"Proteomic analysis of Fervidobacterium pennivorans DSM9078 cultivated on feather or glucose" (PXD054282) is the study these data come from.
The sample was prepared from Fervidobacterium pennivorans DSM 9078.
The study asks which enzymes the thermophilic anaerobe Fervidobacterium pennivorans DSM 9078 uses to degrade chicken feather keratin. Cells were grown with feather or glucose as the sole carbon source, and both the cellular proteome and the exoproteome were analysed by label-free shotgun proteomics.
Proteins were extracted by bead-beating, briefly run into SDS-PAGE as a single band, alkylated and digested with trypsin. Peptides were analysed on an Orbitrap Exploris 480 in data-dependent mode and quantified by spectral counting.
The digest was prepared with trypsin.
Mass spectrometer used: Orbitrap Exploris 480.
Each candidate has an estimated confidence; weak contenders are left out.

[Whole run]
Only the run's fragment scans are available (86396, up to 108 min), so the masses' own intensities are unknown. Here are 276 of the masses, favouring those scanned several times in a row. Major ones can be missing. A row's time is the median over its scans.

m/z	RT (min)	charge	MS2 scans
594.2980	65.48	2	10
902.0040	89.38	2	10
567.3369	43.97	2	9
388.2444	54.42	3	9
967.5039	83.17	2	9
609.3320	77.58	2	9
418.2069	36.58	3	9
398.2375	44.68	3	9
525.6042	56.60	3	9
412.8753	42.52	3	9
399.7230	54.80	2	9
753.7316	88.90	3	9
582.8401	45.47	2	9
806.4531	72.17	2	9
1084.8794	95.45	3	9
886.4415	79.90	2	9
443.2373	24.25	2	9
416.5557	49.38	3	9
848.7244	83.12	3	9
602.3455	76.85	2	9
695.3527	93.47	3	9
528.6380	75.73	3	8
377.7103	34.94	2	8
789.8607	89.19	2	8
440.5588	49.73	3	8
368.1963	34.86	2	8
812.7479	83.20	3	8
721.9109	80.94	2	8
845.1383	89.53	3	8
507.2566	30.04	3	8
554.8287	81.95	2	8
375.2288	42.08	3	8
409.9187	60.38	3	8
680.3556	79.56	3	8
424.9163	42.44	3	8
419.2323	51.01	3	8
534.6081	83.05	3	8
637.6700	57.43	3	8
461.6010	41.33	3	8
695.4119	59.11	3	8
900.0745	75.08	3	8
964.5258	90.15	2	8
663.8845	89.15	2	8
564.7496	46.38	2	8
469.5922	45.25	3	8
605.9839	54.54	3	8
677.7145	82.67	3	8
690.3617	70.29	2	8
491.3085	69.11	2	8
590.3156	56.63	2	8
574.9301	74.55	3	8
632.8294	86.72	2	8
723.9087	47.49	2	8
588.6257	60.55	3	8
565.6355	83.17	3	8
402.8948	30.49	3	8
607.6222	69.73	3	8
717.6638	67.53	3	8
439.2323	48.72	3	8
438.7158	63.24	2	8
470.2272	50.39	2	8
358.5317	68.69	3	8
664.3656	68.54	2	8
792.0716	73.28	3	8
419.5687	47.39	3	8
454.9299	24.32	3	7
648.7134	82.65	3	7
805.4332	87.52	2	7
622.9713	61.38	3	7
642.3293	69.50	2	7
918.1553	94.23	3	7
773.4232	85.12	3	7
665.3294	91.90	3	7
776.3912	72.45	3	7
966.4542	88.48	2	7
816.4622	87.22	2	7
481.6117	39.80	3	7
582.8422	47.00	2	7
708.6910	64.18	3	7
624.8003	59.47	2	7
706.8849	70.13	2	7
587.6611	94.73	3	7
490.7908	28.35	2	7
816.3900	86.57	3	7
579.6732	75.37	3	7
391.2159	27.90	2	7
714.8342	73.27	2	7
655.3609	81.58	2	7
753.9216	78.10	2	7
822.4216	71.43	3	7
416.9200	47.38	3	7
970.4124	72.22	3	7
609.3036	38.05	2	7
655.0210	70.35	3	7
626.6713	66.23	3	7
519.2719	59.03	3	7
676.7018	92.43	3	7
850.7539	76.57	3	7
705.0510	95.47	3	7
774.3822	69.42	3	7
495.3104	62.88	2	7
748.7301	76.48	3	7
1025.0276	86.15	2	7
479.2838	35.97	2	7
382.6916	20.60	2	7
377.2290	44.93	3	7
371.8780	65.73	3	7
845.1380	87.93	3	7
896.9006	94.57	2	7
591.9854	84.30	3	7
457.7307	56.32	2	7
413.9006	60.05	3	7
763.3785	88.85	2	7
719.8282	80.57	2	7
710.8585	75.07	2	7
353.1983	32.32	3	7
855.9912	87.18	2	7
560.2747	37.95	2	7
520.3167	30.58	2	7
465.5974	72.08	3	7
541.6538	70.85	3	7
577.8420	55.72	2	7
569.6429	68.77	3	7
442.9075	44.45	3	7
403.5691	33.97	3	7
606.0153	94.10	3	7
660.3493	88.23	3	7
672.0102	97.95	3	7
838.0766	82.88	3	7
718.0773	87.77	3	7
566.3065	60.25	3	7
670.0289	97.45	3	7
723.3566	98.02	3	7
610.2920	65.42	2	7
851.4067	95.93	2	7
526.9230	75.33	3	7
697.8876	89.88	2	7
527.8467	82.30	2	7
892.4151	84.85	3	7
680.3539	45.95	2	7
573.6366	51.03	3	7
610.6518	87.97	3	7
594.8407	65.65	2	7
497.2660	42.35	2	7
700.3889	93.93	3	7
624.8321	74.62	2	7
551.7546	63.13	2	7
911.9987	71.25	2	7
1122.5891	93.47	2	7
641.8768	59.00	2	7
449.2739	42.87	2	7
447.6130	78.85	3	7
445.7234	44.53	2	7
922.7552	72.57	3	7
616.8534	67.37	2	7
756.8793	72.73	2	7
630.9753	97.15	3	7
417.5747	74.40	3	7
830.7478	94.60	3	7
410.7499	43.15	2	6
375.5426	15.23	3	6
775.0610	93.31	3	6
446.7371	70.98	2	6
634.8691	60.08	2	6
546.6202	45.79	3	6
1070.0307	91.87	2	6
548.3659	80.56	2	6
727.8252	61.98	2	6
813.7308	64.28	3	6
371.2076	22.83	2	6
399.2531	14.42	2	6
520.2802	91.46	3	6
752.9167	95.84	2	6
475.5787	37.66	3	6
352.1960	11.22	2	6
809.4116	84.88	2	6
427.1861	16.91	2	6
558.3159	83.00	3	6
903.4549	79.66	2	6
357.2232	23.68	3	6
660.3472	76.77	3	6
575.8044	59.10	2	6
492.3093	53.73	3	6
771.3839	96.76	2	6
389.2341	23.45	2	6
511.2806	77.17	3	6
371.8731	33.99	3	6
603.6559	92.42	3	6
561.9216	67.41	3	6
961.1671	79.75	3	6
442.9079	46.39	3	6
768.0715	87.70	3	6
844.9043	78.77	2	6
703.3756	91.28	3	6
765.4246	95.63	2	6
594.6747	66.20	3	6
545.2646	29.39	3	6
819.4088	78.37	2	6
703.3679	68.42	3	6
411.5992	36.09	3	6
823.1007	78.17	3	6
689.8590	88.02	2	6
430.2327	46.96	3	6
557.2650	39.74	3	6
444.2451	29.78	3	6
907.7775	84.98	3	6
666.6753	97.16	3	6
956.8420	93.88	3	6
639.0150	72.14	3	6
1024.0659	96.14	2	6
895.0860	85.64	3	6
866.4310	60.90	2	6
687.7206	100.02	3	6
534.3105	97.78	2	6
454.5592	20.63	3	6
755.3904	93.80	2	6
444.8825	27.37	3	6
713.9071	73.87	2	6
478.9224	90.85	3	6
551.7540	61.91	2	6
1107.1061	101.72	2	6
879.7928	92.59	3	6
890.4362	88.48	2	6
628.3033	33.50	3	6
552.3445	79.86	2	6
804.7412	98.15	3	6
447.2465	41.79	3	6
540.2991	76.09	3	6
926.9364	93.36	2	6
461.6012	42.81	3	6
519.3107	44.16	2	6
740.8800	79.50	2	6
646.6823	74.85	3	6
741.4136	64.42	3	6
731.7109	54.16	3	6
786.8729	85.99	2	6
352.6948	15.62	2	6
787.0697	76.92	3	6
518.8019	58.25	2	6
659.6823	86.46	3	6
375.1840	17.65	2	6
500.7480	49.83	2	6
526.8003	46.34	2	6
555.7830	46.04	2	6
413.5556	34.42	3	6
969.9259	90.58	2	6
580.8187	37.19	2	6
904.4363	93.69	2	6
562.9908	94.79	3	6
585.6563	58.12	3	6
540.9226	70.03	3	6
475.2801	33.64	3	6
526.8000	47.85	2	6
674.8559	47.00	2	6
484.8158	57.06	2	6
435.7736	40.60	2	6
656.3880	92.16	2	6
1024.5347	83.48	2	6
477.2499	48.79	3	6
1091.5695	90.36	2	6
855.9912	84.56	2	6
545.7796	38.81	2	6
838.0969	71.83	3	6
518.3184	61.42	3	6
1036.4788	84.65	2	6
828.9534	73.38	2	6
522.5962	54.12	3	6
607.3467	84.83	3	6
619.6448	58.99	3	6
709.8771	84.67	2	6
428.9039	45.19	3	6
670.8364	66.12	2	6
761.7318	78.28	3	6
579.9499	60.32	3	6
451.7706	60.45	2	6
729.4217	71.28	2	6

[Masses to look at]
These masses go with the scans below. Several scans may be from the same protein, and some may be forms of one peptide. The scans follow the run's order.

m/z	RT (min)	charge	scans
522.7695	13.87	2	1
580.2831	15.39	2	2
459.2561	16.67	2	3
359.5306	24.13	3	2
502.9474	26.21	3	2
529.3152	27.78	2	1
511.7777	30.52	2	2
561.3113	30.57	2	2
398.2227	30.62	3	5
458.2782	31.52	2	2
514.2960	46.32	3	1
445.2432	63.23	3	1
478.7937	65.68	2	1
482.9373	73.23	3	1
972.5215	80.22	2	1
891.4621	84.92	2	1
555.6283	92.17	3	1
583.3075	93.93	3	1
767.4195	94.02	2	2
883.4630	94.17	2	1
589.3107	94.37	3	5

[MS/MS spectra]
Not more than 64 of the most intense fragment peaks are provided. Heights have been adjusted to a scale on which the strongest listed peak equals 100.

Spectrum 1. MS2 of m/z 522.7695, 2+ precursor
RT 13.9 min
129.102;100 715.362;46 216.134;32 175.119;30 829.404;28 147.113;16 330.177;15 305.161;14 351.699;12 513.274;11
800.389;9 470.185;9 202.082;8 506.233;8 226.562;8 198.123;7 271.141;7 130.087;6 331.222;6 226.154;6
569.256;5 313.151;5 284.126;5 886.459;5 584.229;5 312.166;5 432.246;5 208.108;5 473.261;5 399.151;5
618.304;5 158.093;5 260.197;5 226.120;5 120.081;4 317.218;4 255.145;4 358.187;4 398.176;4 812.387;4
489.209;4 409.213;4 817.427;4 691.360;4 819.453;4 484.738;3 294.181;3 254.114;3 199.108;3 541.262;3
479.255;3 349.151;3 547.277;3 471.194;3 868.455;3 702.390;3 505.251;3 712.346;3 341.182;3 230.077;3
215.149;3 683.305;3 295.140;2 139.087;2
Peptide matches:
- SKNPADDAVK, 0.99
From: Phosphotransacetylase (Ferpe_0345, H9UAE3)
Peaks accounted for:
147.113,y1
317.218,y3
432.246,y4
547.277,y5
618.304,y6
715.362,y7
358.187,y7^2+
829.404,y8
479.255,y9^2+
216.134,b2
330.177,b3
129.102,y1-18
130.087,y1-17
198.123,b2-18
199.108,b2-17
312.166,b3-18
313.151,b3-17
284.126,internal PAD
399.151,internal PADD
470.185,internal PADDA
569.256,internal PADDAV

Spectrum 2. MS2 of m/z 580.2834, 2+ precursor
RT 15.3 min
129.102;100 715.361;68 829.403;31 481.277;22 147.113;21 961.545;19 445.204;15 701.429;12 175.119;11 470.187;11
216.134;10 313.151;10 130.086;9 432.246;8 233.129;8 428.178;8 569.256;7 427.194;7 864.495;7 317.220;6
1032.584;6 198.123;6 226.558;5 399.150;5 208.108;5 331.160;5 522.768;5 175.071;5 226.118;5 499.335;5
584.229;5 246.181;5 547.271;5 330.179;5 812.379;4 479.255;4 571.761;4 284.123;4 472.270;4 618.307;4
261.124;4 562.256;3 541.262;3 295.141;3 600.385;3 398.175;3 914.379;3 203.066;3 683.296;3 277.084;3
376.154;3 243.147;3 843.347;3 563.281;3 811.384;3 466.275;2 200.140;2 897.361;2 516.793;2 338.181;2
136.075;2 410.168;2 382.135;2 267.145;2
Against scan 1, this peptide measures about 115.03 Da heavier. Recurring here: scan 1's y1, y3, y4, y5, y6, y7, y8 and y9^2+. Moved by the same mass: that scan's b2 to 331.160 (b3 here), b3 to 445.204 (b4 here).
Peptide matches:
- DSKNPADDAVK, 0.99
From: Phosphotransacetylase (Ferpe_0345, H9UAE3)
Peaks accounted for:
147.113,y1
246.181,y2
317.220,y3
432.246,y4
547.271,y5
618.307,y6
715.361,y7
829.403,y8
479.255,y9^2+
522.768,y10^2+
203.066,b2
331.160,b3
445.204,b4
843.347,b8
914.379,b9
129.102,y1-18
130.086,y1-17
812.379,y8-17
313.151,b3-18
427.194,b4-18
428.178,b4-17
897.361,b9-17
175.071,a2
198.123,internal SK-18
216.134,internal SK
243.147,internal KN
284.123,internal PAD
330.179,internal SKN
399.150,internal PADD
470.187,internal PADDA
569.256,internal PADDAV

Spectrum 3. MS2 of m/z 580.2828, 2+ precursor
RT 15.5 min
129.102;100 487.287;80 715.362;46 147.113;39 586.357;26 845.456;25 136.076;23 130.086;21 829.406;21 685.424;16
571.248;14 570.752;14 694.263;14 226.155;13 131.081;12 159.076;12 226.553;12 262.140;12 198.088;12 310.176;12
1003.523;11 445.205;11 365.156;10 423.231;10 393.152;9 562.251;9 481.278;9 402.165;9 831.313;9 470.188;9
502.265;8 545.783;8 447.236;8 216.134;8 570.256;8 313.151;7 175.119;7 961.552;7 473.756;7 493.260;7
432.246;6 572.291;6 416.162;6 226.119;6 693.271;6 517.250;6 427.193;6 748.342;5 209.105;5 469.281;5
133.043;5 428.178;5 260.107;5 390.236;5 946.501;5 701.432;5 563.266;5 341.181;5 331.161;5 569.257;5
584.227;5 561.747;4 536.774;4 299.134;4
Same precursor as scan 2 and at about the same time. Recurring here: that scan's b3, b4, y1, y4, y7 and y8.
Peptide matches:
- DSKNPADDAVK, 0.85
- none of these, 0.15
From: Phosphotransacetylase (Ferpe_0345, H9UAE3)
Peaks accounted for:
147.113,y1
432.246,y4
715.362,y7
829.406,y8
331.161,b3
445.205,b4
129.102,y1-18
130.086,y1-17
313.151,b3-18
427.193,b4-18
428.178,b4-17
470.188,internal PADDA
569.257,internal PADDAV

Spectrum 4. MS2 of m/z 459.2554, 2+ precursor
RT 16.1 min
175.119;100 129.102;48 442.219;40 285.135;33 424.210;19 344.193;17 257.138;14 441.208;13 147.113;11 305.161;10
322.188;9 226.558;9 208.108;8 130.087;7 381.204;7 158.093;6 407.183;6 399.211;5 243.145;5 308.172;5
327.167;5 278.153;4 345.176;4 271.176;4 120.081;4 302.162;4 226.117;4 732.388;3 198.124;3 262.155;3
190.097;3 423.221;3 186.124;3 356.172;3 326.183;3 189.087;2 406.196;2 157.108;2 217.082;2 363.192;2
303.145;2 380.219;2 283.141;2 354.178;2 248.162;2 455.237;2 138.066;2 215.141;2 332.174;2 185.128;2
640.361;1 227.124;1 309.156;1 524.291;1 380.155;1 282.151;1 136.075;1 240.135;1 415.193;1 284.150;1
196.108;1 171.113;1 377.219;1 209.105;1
Peptide matches:
- GKAHFVMK, 0.75
- none of these, 0.25
From: Phosphotransacetylase (Ferpe_0345, H9UAE3), if the peptide is right
Peaks accounted for:
147.113,y1
278.153,y2
377.219,y3
524.291,y4
732.388,y6
186.124,b2
640.361,b6
129.102,y1-18
130.087,y1-17
240.135,b3-17
120.081,immonium F

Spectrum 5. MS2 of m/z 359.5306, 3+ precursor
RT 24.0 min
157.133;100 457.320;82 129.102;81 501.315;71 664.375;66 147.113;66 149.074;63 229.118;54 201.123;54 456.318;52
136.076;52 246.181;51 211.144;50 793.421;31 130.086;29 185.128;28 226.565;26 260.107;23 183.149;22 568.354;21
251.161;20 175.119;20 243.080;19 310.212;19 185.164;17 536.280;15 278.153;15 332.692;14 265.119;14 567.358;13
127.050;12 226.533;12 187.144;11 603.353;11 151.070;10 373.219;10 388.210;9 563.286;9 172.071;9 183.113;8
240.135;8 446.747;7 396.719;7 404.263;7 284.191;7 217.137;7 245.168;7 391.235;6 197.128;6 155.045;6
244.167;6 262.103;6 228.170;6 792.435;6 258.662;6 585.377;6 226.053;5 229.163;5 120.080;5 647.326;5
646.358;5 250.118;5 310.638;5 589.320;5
Peptide matches:
- GNIKTGDLMK, 0.90
From: Phosphotransacetylase (Ferpe_0345, H9UAE3)
Peaks accounted for:
147.113,y1
278.153,y2
391.235,y3
563.286,y5
792.435,y7
396.719,y7^2+
172.071,b2
129.102,y1-18
130.086,y1-17
388.210,y7-17^2+
155.045,b2-17

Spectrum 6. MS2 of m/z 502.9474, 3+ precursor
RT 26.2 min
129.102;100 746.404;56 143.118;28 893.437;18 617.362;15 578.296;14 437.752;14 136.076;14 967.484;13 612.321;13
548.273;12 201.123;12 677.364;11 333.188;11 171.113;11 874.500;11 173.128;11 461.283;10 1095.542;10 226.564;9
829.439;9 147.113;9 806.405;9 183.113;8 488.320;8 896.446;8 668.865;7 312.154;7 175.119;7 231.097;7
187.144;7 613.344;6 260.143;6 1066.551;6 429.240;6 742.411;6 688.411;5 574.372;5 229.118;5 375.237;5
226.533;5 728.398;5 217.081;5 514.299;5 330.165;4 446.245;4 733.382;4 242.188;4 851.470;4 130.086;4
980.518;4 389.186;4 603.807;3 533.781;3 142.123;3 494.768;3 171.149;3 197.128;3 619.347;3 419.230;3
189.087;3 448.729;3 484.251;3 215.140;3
Peptide matches:
- AVLKDEYNLKTGR, 0.99
From: Phosphotransacetylase (Ferpe_0345, H9UAE3)
Peaks accounted for:
175.119,y1
333.188,y3
461.283,y4
574.372,y5
688.411,y6
851.470,y7
980.518,y8
1095.542,y9
548.273,y9^2+
612.321,y10^2+
668.865,y11^2+
446.245,y11^3+
171.113,b2
603.807,y10-17^2+
143.118,a2
136.076,immonium Y
Likely also present: MKEELSIR (2+), giving b2 260.143, y3 375.237, b3 389.186, y4 488.320, y5 617.362, y6 746.404, y7 874.500

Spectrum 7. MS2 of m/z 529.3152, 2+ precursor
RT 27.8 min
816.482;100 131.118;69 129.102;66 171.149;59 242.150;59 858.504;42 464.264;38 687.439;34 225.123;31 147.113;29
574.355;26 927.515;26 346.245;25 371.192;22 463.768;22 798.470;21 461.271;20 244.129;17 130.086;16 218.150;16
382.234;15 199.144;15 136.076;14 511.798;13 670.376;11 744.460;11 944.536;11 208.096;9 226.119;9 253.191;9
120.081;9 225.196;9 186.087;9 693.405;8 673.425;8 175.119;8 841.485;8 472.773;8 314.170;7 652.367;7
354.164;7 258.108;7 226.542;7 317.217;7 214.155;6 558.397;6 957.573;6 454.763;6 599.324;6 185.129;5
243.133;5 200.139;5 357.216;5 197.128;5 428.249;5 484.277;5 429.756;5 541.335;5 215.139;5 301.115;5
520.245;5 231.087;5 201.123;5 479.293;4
Peptide matches:
- LQELLDKAK, 0.99
From: Phosphotransacetylase (Ferpe_0345, H9UAE3)
Peaks accounted for:
147.113,y1
218.150,y2
346.245,y3
461.271,y4
574.355,y5
687.439,y6
816.482,y7
944.536,y8
472.773,y8^2+
242.150,b2
371.192,b3
484.277,b4
129.102,y1-18
130.086,y1-17
200.139,y2-18
201.123,y2-17
798.470,y7-18
927.515,y8-17
463.768,y8-18^2+
464.264,y8-17^2+
225.123,b2-17
354.164,b3-17
214.155,a2
215.139,internal EL-28
243.133,internal EL
244.129,internal DK
258.108,internal QE
428.249,internal LDKA

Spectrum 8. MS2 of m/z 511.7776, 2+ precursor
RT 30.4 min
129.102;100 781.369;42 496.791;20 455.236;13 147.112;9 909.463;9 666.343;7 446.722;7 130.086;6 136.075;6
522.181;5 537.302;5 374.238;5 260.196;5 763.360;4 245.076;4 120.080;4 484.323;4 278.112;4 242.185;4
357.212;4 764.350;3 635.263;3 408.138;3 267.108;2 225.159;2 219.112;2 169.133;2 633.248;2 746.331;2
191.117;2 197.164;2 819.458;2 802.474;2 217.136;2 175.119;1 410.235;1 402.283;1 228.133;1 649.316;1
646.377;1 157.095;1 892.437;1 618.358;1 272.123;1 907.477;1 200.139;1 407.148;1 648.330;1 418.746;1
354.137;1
Peptide matches:
- LKDEYNLK, 0.99
From: Phosphotransacetylase (Ferpe_0345, H9UAE3)
Peaks accounted for:
147.112,y1
260.196,y2
374.238,y3
537.302,y4
666.343,y5
781.369,y6
909.463,y7
455.236,y7^2+
242.185,b2
357.212,b3
649.316,b5
763.360,b6
129.102,y1-18
130.086,y1-17
648.330,y5-18
764.350,y6-17
892.437,y7-17
446.722,y7-17^2+
225.159,b2-17
746.331,b6-17
200.139,internal NL-28
228.133,internal NL
245.076,internal DE
278.112,internal YN
408.138,internal DEY
522.181,internal DEYN
136.075,immonium Y

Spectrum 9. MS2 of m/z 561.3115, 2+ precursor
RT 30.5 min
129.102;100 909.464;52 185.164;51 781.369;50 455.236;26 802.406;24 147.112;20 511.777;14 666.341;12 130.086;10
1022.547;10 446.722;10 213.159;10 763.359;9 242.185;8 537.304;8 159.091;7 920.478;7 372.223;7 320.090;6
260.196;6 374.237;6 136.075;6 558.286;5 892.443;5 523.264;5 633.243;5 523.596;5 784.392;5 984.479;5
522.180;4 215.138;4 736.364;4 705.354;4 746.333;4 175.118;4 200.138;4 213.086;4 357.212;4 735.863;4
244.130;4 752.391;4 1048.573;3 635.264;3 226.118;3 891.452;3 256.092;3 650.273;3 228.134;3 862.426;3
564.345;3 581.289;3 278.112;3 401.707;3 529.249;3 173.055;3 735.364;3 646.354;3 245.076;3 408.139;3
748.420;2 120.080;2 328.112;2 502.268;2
Against scan 8, this peptide measures about 99.07 Da heavier. Recurring here: scan 8's y1, y2, y3, y4, y5, y6, y7 and y7^2+. Shifted by that mass: that scan's b6 to 862.426 (b7 here).
Peptide matches:
- VLKDEYNLK, 0.99
From: Phosphotransacetylase (Ferpe_0345, H9UAE3)
Peaks accounted for:
147.112,y1
260.196,y2
374.237,y3
537.304,y4
666.341,y5
781.369,y6
909.464,y7
455.236,y7^2+
1022.547,y8
511.777,y8^2+
213.159,b2
862.426,b7
129.102,y1-18
130.086,y1-17
242.185,y2-18
357.212,y3-17
763.359,y6-18
891.452,y7-18
892.443,y7-17
446.722,y7-17^2+
185.164,a2
200.138,internal NL-28
228.134,internal NL
244.130,internal KD
245.076,internal DE
278.112,internal YN
408.139,internal DEY
522.180,internal DEYN
136.075,immonium Y

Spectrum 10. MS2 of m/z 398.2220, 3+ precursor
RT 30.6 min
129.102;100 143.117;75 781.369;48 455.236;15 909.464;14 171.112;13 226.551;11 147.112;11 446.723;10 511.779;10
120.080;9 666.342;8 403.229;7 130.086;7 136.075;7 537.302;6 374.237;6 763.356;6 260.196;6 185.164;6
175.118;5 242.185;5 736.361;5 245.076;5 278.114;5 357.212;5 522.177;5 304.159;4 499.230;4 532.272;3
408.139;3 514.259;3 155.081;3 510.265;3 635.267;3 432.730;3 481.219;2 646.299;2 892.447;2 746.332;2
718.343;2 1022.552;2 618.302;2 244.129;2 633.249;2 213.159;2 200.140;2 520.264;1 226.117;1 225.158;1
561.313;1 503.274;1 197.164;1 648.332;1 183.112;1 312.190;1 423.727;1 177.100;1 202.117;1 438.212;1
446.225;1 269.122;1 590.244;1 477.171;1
Relative to scan 9, the neutral mass is about 71.04 Da heavier. The peaks in common include scan 9's y3, y4, y5, y6, y7, y7^2+, y8 and y8^2+.
Peptide matches:
- AVLKDEYNLK, 0.99
From: Phosphotransacetylase (Ferpe_0345, H9UAE3)
Peaks accounted for:
147.112,y1
260.196,y2
374.237,y3
537.302,y4
666.342,y5
781.369,y6
909.464,y7
455.236,y7^2+
1022.552,y8
511.779,y8^2+
561.313,y9^2+
171.112,b2
129.102,y1-18
130.086,y1-17
242.185,y2-18
357.212,y3-17
648.332,y5-18
763.356,y6-18
892.447,y7-17
446.225,y7-18^2+
446.723,y7-17^2+
143.117,a2
185.164,internal VL-28
213.159,internal VL
244.129,internal KD
245.076,internal DE
278.114,internal YN
408.139,internal DEY
522.177,internal DEYN
136.075,immonium Y

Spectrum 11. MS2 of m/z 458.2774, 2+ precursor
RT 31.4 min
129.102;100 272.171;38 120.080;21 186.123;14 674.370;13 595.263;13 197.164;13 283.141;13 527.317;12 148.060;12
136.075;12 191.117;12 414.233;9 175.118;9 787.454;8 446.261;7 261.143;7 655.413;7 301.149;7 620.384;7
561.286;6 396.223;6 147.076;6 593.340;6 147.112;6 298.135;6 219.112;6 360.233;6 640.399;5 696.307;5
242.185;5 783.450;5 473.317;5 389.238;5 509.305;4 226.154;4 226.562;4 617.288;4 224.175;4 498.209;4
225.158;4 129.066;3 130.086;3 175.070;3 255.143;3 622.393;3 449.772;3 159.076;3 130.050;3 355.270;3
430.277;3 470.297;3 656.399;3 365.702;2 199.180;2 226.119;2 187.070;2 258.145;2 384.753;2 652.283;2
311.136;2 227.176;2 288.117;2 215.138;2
Peptide matches:
- KIEVVAEK, 0.98
From: a variant or close relative of Phosphotransacetylase (Ferpe_0345, H9UAE3)
Peaks accounted for:
147.112,y1
446.261,y4
674.370,y6
787.454,y7
242.185,b2
470.297,b4
640.399,b6
129.102,y1-18
130.086,y1-17
258.145,y2-18
527.317,y5-18
224.175,b2-18
225.158,b2-17
622.393,b6-18
Likely also present: SSETGEYFIGRK (3+), giving b2 175.070, y3 360.233, y4 473.317, y5 620.384, y6 783.450

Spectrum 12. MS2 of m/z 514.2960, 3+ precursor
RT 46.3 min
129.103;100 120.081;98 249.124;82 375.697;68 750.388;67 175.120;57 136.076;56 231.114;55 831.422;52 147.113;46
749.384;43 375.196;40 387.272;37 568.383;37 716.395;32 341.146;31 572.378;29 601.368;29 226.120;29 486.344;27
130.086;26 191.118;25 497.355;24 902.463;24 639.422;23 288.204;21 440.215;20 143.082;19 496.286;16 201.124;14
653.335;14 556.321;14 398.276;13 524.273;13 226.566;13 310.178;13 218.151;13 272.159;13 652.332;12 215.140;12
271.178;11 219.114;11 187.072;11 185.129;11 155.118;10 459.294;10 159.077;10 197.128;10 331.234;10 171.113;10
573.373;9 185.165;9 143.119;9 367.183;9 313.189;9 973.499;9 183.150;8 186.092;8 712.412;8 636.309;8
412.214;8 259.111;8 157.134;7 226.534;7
Peptide matches:
- KVVAVAAADDDVVLR, 0.99
From: Phosphotransacetylase (Ferpe_0345, H9UAE3)
Peaks accounted for:
175.120,y1
288.204,y2
387.272,y3
486.344,y4
601.368,y5
716.395,y6
831.422,y7
902.463,y8
973.499,y9
398.276,b4
568.383,b6
639.422,b7
271.178,y2-17
155.118,b3-18^2+
313.189,internal AVAA

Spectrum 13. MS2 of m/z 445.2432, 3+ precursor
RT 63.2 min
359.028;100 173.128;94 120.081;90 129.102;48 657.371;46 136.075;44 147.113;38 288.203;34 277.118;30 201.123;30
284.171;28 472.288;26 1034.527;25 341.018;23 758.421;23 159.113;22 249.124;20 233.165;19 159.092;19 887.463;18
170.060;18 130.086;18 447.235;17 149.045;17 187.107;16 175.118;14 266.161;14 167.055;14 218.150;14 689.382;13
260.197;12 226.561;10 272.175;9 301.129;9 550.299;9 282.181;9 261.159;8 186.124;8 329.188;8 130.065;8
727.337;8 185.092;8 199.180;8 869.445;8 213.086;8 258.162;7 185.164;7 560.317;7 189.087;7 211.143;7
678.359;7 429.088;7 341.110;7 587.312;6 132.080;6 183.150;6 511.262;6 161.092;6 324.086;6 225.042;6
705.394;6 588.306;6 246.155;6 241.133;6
Peptide matches:
- VSIFETPLYHK, 0.99
From: Phosphotransacetylase (Ferpe_0345, H9UAE3)
Peaks accounted for:
147.113,y1
284.171,y2
447.235,y3
560.317,y4
657.371,y5
329.188,y5^2+
758.421,y6
887.463,y7
1034.527,y8
187.107,b2
129.102,y1-18
130.086,y1-17
266.161,y2-18
869.445,y7-18
282.181,b3-18
159.113,a2
511.262,internal PLYH
120.081,immonium F
136.075,immonium Y

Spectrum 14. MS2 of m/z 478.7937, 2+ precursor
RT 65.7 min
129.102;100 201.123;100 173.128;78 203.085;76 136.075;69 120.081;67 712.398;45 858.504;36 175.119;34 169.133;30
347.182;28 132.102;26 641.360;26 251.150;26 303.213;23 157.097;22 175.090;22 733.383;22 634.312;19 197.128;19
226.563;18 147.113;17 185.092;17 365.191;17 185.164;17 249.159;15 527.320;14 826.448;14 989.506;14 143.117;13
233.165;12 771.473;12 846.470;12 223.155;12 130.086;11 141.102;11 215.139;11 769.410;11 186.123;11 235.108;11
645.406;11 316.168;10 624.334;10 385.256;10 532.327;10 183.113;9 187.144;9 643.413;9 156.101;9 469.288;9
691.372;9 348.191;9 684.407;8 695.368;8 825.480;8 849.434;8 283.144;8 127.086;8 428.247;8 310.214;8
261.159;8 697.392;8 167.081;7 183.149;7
Peptide matches:
- KEGIVNALL, 0.85
- none of these, 0.15
From: Phosphotransacetylase (Ferpe_0345, H9UAE3)
Peaks accounted for:
132.102,y1
428.247,b4
527.320,b5
641.360,b6
712.398,b7
825.480,b8
624.334,b6-17
695.368,b7-17
348.191,b7-17^2+
684.407,a7

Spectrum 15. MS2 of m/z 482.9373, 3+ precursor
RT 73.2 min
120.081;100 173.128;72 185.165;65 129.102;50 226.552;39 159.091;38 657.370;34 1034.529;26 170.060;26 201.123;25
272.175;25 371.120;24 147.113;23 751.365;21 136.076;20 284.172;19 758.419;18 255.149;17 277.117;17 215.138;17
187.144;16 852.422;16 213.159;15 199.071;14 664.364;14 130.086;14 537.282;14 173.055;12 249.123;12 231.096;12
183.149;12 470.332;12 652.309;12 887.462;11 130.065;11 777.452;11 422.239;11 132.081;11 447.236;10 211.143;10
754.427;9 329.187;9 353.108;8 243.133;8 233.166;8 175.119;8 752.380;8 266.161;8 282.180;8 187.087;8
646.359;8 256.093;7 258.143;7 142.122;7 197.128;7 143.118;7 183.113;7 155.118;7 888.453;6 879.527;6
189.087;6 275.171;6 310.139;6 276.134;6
Against scan 13, this peptide measures about 113.08 Da heavier. Recurring here: scan 13's y1, y2, y3, y5, y5^2+, y6, y7 and y8.
Peptide matches:
- LVSIFETPLYHK, 0.99
From: Phosphotransacetylase (Ferpe_0345, H9UAE3)
Peaks accounted for:
147.113,y1
284.172,y2
447.236,y3
657.370,y5
329.187,y5^2+
758.419,y6
887.462,y7
1034.529,y8
213.159,b2
129.102,y1-18
130.086,y1-17
266.161,y2-18
282.180,b3-18
185.165,a2
120.081,immonium F
136.076,immonium Y

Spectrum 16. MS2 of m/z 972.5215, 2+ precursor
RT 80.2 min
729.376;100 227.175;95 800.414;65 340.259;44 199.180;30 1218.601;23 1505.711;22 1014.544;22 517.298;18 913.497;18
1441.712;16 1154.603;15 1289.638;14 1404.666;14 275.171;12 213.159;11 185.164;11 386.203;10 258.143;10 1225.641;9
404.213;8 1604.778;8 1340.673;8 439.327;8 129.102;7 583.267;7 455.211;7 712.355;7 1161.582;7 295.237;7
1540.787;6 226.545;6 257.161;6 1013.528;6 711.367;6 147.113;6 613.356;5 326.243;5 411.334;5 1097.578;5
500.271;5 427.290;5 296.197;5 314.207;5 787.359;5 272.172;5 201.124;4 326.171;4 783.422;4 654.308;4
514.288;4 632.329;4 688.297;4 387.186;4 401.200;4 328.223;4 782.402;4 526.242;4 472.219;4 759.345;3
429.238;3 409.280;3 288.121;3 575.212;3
Peptide matches:
- LLIVTDAGM(ox)TIAPDLEQK, 0.99
From: Phosphotransacetylase (Ferpe_0345, H9UAE3)
Peaks accounted for:
147.113,y1
275.171,y2
404.213,y3
517.298,y4
632.329,y5
729.376,y6
800.414,y7
913.497,y8
1014.544,y9
1161.582,y10
1218.601,y11
1289.638,y12
1404.666,y13
1505.711,y14
1604.778,y15
227.175,b2
340.259,b3
439.327,b4
129.102,y1-18
257.161,y2-18
258.143,y2-17
386.203,y3-18
387.186,y3-17
500.271,y4-17
711.367,y6-18
712.355,y6-17
782.402,y7-18
1097.578,y10-64
1154.603,y11-64
1225.641,y12-64
1340.673,y13-64
1441.712,y14-64
1540.787,y15-64
1013.528,b10-18
199.180,a2
411.334,a4
185.164,internal IV-28
201.124,internal VT
213.159,internal IV
288.121,internal TDA
296.197,internal IVT-18
314.207,internal IVT
326.171,internal PDL
326.243,internal LIV
427.290,internal LIVT
455.211,internal PDLE
583.267,internal PDLEQ

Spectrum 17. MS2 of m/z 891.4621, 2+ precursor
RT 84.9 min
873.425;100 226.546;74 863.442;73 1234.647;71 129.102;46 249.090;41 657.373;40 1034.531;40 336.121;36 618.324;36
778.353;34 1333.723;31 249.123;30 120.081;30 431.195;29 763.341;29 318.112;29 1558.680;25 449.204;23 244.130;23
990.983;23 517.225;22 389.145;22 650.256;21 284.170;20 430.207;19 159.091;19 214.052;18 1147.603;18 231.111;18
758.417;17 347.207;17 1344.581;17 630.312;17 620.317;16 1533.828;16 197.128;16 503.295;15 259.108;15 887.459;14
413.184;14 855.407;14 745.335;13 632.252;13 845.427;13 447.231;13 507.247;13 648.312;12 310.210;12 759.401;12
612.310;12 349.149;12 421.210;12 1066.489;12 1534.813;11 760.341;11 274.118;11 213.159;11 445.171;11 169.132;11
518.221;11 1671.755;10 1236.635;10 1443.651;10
Compared with scan 15, this peptide measures about 335.12 Da heavier. The peaks in common include that scan's y2, y3, y5, y6, y7 and y8.
Peptide matches:
- TM(ox)SLVSIFETPLYHK, 0.99
From: Phosphotransacetylase (Ferpe_0345, H9UAE3)
Peaks accounted for:
284.170,y2
447.231,y3
657.373,y5
758.417,y6
887.459,y7
1034.531,y8
1147.603,y9
1234.647,y10
1333.723,y11
1533.828,y13
249.090,b2
336.121,b3
449.204,b4
129.102,y1-18
430.207,y3-17
318.112,b3-18
431.195,b4-18
421.210,a4
120.081,immonium F
Likely also present: EFEGMTPVLIDVYDQNDNRYEK (3+), giving y8 1066.489, y10 1344.581, y11 1443.651, y12 1558.680, y13 1671.755

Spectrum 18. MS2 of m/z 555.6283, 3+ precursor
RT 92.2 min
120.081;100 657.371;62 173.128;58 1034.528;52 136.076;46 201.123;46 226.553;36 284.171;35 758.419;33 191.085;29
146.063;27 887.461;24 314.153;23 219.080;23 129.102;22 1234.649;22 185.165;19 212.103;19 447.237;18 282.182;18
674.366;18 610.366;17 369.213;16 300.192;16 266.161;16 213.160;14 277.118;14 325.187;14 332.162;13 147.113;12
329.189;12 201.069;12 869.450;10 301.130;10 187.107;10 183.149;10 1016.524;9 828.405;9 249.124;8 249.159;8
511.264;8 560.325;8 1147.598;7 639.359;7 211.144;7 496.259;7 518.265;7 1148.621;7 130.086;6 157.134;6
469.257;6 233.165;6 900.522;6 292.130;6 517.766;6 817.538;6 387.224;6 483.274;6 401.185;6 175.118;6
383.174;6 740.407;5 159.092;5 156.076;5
Compared with scan 15, the neutral mass is about 218.07 Da heavier. Recurring here: that scan's y1, y2, y3, y5, y5^2+, y6, y7 and y8.
Peptide matches:
- MSLVSIFETPLYHK, 0.99
From: Phosphotransacetylase (Ferpe_0345, H9UAE3)
Peaks accounted for:
147.113,y1
284.171,y2
447.237,y3
657.371,y5
329.189,y5^2+
758.419,y6
887.461,y7
1034.528,y8
517.766,y8^2+
1234.649,y10
219.080,b2
332.162,b3
518.265,b5
129.102,y1-18
130.086,y1-17
266.161,y2-18
740.407,y6-18
869.450,y7-18
1016.524,y8-18
201.069,b2-18
314.153,b3-18
191.085,a2
173.128,internal SL-28
183.149,internal PL-28
185.165,internal LV-28
187.107,internal VS
201.123,internal SL
211.144,internal PL
213.160,internal LV
249.124,internal FE-28
277.118,internal FE
282.182,internal SLV-18
300.192,internal SLV
301.130,internal YH
387.224,internal SLVS
511.264,internal PLYH
120.081,immonium F
136.076,immonium Y

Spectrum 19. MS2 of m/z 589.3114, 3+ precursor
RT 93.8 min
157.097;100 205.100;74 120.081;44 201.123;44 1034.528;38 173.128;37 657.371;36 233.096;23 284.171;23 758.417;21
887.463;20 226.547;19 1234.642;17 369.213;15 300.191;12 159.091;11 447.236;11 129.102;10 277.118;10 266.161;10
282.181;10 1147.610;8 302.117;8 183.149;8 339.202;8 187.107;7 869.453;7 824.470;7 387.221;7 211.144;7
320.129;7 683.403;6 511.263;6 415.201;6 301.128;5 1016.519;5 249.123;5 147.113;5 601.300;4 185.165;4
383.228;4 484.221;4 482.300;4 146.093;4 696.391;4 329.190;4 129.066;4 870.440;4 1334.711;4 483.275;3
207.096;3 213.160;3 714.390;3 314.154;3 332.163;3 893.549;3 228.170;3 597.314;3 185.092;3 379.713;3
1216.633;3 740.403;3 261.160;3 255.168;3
Relative to scan 17, the neutral mass is about 16.00 Da lighter. Recurring here: scan 17's y2, y3, y5, y6, y7, y8, y9 and y10. Moved by the same mass: scan 17's b2 to 233.096, b3 to 320.129.
Peptide matches:
- TMSLVSIFETPLYHK, 0.99
From: Phosphotransacetylase (Ferpe_0345, H9UAE3)
Peaks accounted for:
147.113,y1
284.171,y2
447.236,y3
657.371,y5
329.190,y5^2+
758.417,y6
379.713,y6^2+
887.463,y7
1034.528,y8
1147.610,y9
1234.642,y10
233.096,b2
320.129,b3
129.102,y1-18
266.161,y2-18
740.403,y6-18
869.453,y7-18
870.440,y7-17
1016.519,y8-18
1216.633,y10-18
302.117,b3-18
415.201,b4-18
601.300,b6-18
714.390,b7-18
205.100,a2
173.128,internal SL-28
183.149,internal PL-28
185.165,internal LV-28
187.107,internal VS
201.123,internal SL
211.144,internal PL
213.160,internal LV
249.123,internal FE-28
261.160,internal IF
277.118,internal FE
282.181,internal SLV-18
300.191,internal SLV
301.128,internal YH
314.154,internal MSL-18
332.163,internal MSL
387.221,internal SLVS
511.263,internal PLYH
120.081,immonium F

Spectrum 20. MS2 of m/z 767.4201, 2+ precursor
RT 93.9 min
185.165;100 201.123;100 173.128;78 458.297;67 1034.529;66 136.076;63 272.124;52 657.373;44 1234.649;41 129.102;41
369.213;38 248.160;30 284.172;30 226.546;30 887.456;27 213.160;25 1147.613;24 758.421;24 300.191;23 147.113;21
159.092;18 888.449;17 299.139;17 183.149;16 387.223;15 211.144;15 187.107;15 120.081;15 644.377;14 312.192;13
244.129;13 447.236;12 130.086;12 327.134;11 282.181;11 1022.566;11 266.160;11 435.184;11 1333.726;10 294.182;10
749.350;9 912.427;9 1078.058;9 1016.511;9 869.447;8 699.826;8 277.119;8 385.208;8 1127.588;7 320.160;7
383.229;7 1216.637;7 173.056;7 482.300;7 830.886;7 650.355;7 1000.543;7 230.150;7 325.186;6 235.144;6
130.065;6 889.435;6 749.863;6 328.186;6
Compared with scan 15, this peptide measures about 87.04 Da heavier. Shared peaks include scan 15's y1, y2, y3, y5, y6, y7 and y8. Moved by the same mass: scan 15's b2 to 300.191 (b3 here).
Peptide matches:
- SLVSIFETPLYHK, 0.99
From: Phosphotransacetylase (Ferpe_0345, H9UAE3)
Peaks accounted for:
147.113,y1
284.172,y2
447.236,y3
657.373,y5
758.421,y6
887.456,y7
1034.529,y8
1147.613,y9
1234.649,y10
1333.726,y11
201.123,b2
300.191,b3
387.223,b4
129.102,y1-18
130.086,y1-17
266.160,y2-18
869.447,y7-18
1016.511,y8-18
1216.637,y10-18
282.181,b3-18
369.213,b4-18
482.300,b5-18
173.128,a2
183.149,internal PL-28
185.165,internal LV-28
187.107,internal VS
211.144,internal PL
213.160,internal LV
277.119,internal FE
294.182,internal TPL-18
312.192,internal TPL
120.081,immonium F
136.076,immonium Y

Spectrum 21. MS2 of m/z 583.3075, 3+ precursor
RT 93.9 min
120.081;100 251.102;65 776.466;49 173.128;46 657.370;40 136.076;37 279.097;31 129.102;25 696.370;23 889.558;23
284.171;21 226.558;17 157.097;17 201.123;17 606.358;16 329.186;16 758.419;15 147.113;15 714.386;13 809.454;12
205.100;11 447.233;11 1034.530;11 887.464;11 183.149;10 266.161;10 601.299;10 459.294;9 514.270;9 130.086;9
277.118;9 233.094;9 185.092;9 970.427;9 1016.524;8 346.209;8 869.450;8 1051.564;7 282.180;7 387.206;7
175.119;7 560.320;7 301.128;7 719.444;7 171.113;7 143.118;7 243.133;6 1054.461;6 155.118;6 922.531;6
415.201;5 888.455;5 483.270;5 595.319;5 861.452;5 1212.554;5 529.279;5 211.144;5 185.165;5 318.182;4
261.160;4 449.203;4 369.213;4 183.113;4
Peptide matches:
- TMS(-h2o)LVSIFETPLYHK, 0.45
- TMSLVS(-h2o)IFETPLYHK, 0.35
- none of these, 0.20
The site of the modification is ambiguous.
From: Phosphotransacetylase (Ferpe_0345, H9UAE3), if the peptide is right
Peaks accounted for (top candidate):
147.113,y1
284.171,y2
447.233,y3
560.320,y4
657.370,y5
329.186,y5^2+
758.419,y6
887.464,y7
1034.530,y8
233.094,b2
415.201,b4
514.270,b5
601.299,b6
714.386,b7
861.452,b8
129.102,y1-18
130.086,y1-17
266.161,y2-18
869.450,y7-18
1016.524,y8-18
696.370,b7-18
205.100,a2
387.206,a4
155.118,internal S(-h2o)L-28
173.128,internal SI-28
183.113,internal S(-h2o)L
183.149,internal PL-28
201.123,internal SI
211.144,internal PL
261.160,internal IF
277.118,internal FE
282.180,internal S(-h2o)LV
301.128,internal YH
369.213,internal S(-h2o)LVS
120.081,immonium F
136.076,immonium Y

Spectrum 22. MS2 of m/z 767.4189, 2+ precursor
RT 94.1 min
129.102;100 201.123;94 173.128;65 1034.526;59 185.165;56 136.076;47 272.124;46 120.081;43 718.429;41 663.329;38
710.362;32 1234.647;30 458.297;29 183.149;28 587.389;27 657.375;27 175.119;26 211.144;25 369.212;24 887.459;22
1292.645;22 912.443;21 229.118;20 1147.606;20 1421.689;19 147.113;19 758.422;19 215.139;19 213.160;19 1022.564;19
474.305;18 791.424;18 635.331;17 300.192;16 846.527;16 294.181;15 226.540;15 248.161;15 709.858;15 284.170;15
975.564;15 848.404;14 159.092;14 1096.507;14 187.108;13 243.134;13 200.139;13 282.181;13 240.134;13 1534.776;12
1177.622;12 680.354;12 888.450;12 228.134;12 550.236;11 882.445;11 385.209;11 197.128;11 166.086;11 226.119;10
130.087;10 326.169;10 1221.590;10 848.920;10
The same precursor as scan 20 and at about the same time. The peaks in common include that scan's y1, y2, y5, y6, y7, y8, y9 and y10.
Peptide matches:
- SLVSIFETPLYHK, 0.99
From: Phosphotransacetylase (Ferpe_0345, H9UAE3)
Peaks accounted for:
147.113,y1
284.170,y2
657.375,y5
758.422,y6
887.459,y7
1034.526,y8
1147.606,y9
1234.647,y10
201.123,b2
300.192,b3
129.102,y1-18
130.087,y1-17
282.181,b3-18
369.212,b4-18
173.128,a2
120.081,immonium F
136.076,immonium Y

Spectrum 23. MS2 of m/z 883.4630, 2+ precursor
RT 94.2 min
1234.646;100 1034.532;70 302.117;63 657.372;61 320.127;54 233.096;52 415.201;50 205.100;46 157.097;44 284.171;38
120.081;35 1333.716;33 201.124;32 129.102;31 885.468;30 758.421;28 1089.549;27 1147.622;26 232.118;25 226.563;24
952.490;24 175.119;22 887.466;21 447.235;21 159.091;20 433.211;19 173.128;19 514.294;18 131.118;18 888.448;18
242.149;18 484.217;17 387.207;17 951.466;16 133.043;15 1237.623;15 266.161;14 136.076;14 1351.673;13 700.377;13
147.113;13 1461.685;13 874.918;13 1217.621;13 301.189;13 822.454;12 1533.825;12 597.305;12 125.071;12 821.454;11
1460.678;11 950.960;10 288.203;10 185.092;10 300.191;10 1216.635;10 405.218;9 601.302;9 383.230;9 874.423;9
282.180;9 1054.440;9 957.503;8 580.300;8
Same neutral mass as scan 19, at another charge and at about the same time. Recurring here: scan 19's y2, y3, y5, y6, y7, y8, y9 and y10.
Peptide matches:
- TMSLVSIFETPLYHK, 0.99
From: Phosphotransacetylase (Ferpe_0345, H9UAE3)
Peaks accounted for:
147.113,y1
284.171,y2
447.235,y3
657.372,y5
758.421,y6
887.466,y7
1034.532,y8
1147.622,y9
1234.646,y10
1333.716,y11
1533.825,y13
233.096,b2
320.127,b3
433.211,b4
129.102,y1-18
266.161,y2-18
1216.635,y10-18
1217.621,y10-17
302.117,b3-18
415.201,b4-18
601.302,b6-18
205.100,a2
405.218,a4
173.128,internal SL-28
201.124,internal SL
282.180,internal SLV-18
300.191,internal SLV
120.081,immonium F
136.076,immonium Y

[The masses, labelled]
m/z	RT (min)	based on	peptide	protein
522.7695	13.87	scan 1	SKNPADDAVK	Phosphotransacetylase (H9UAE3)
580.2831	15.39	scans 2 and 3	DSKNPADDAVK	Phosphotransacetylase (H9UAE3)
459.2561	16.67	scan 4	GKAHFVMK (uncertain)	Phosphotransacetylase (H9UAE3), if the peptide is right
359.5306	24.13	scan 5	GNIKTGDLMK	Phosphotransacetylase (H9UAE3)
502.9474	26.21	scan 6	AVLKDEYNLKTGR	Phosphotransacetylase (H9UAE3)
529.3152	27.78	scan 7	LQELLDKAK	Phosphotransacetylase (H9UAE3)
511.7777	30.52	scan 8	LKDEYNLK	Phosphotransacetylase (H9UAE3)
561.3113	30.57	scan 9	VLKDEYNLK	Phosphotransacetylase (H9UAE3)
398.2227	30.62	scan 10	AVLKDEYNLK	Phosphotransacetylase (H9UAE3)
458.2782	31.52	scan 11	KIEVVAEK	a variant or close relative of Phosphotransacetylase (H9UAE3)
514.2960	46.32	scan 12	KVVAVAAADDDVVLR	Phosphotransacetylase (H9UAE3)
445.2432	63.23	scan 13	VSIFETPLYHK	Phosphotransacetylase (H9UAE3)
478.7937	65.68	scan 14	KEGIVNALL	Phosphotransacetylase (H9UAE3)
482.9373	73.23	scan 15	LVSIFETPLYHK	Phosphotransacetylase (H9UAE3)
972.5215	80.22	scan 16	LLIVTDAGM(ox)TIAPDLEQK	Phosphotransacetylase (H9UAE3)
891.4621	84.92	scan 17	TM(ox)SLVSIFETPLYHK	Phosphotransacetylase (H9UAE3)
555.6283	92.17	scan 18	MSLVSIFETPLYHK	Phosphotransacetylase (H9UAE3)
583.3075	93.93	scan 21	TMS(-h2o)LVSIFETPLYHK (only a guess)	Phosphotransacetylase (H9UAE3), if the peptide is right
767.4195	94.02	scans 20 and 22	SLVSIFETPLYHK	Phosphotransacetylase (H9UAE3)
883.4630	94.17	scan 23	TMSLVSIFETPLYHK	Phosphotransacetylase (H9UAE3)
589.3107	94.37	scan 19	TMSLVSIFETPLYHK	Phosphotransacetylase (H9UAE3)

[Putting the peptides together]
- Scans 1, 2, 3, 5, 6, 7, 8, 9, 10, 11, 12, 13, 14, 15, 16, 17, 18, 19, 20, 22 and 23: 17 peptides of Phosphotransacetylase (Ferpe_0345, H9UAE3) or of its close relatives. Scans 4 and 21 may belong here too.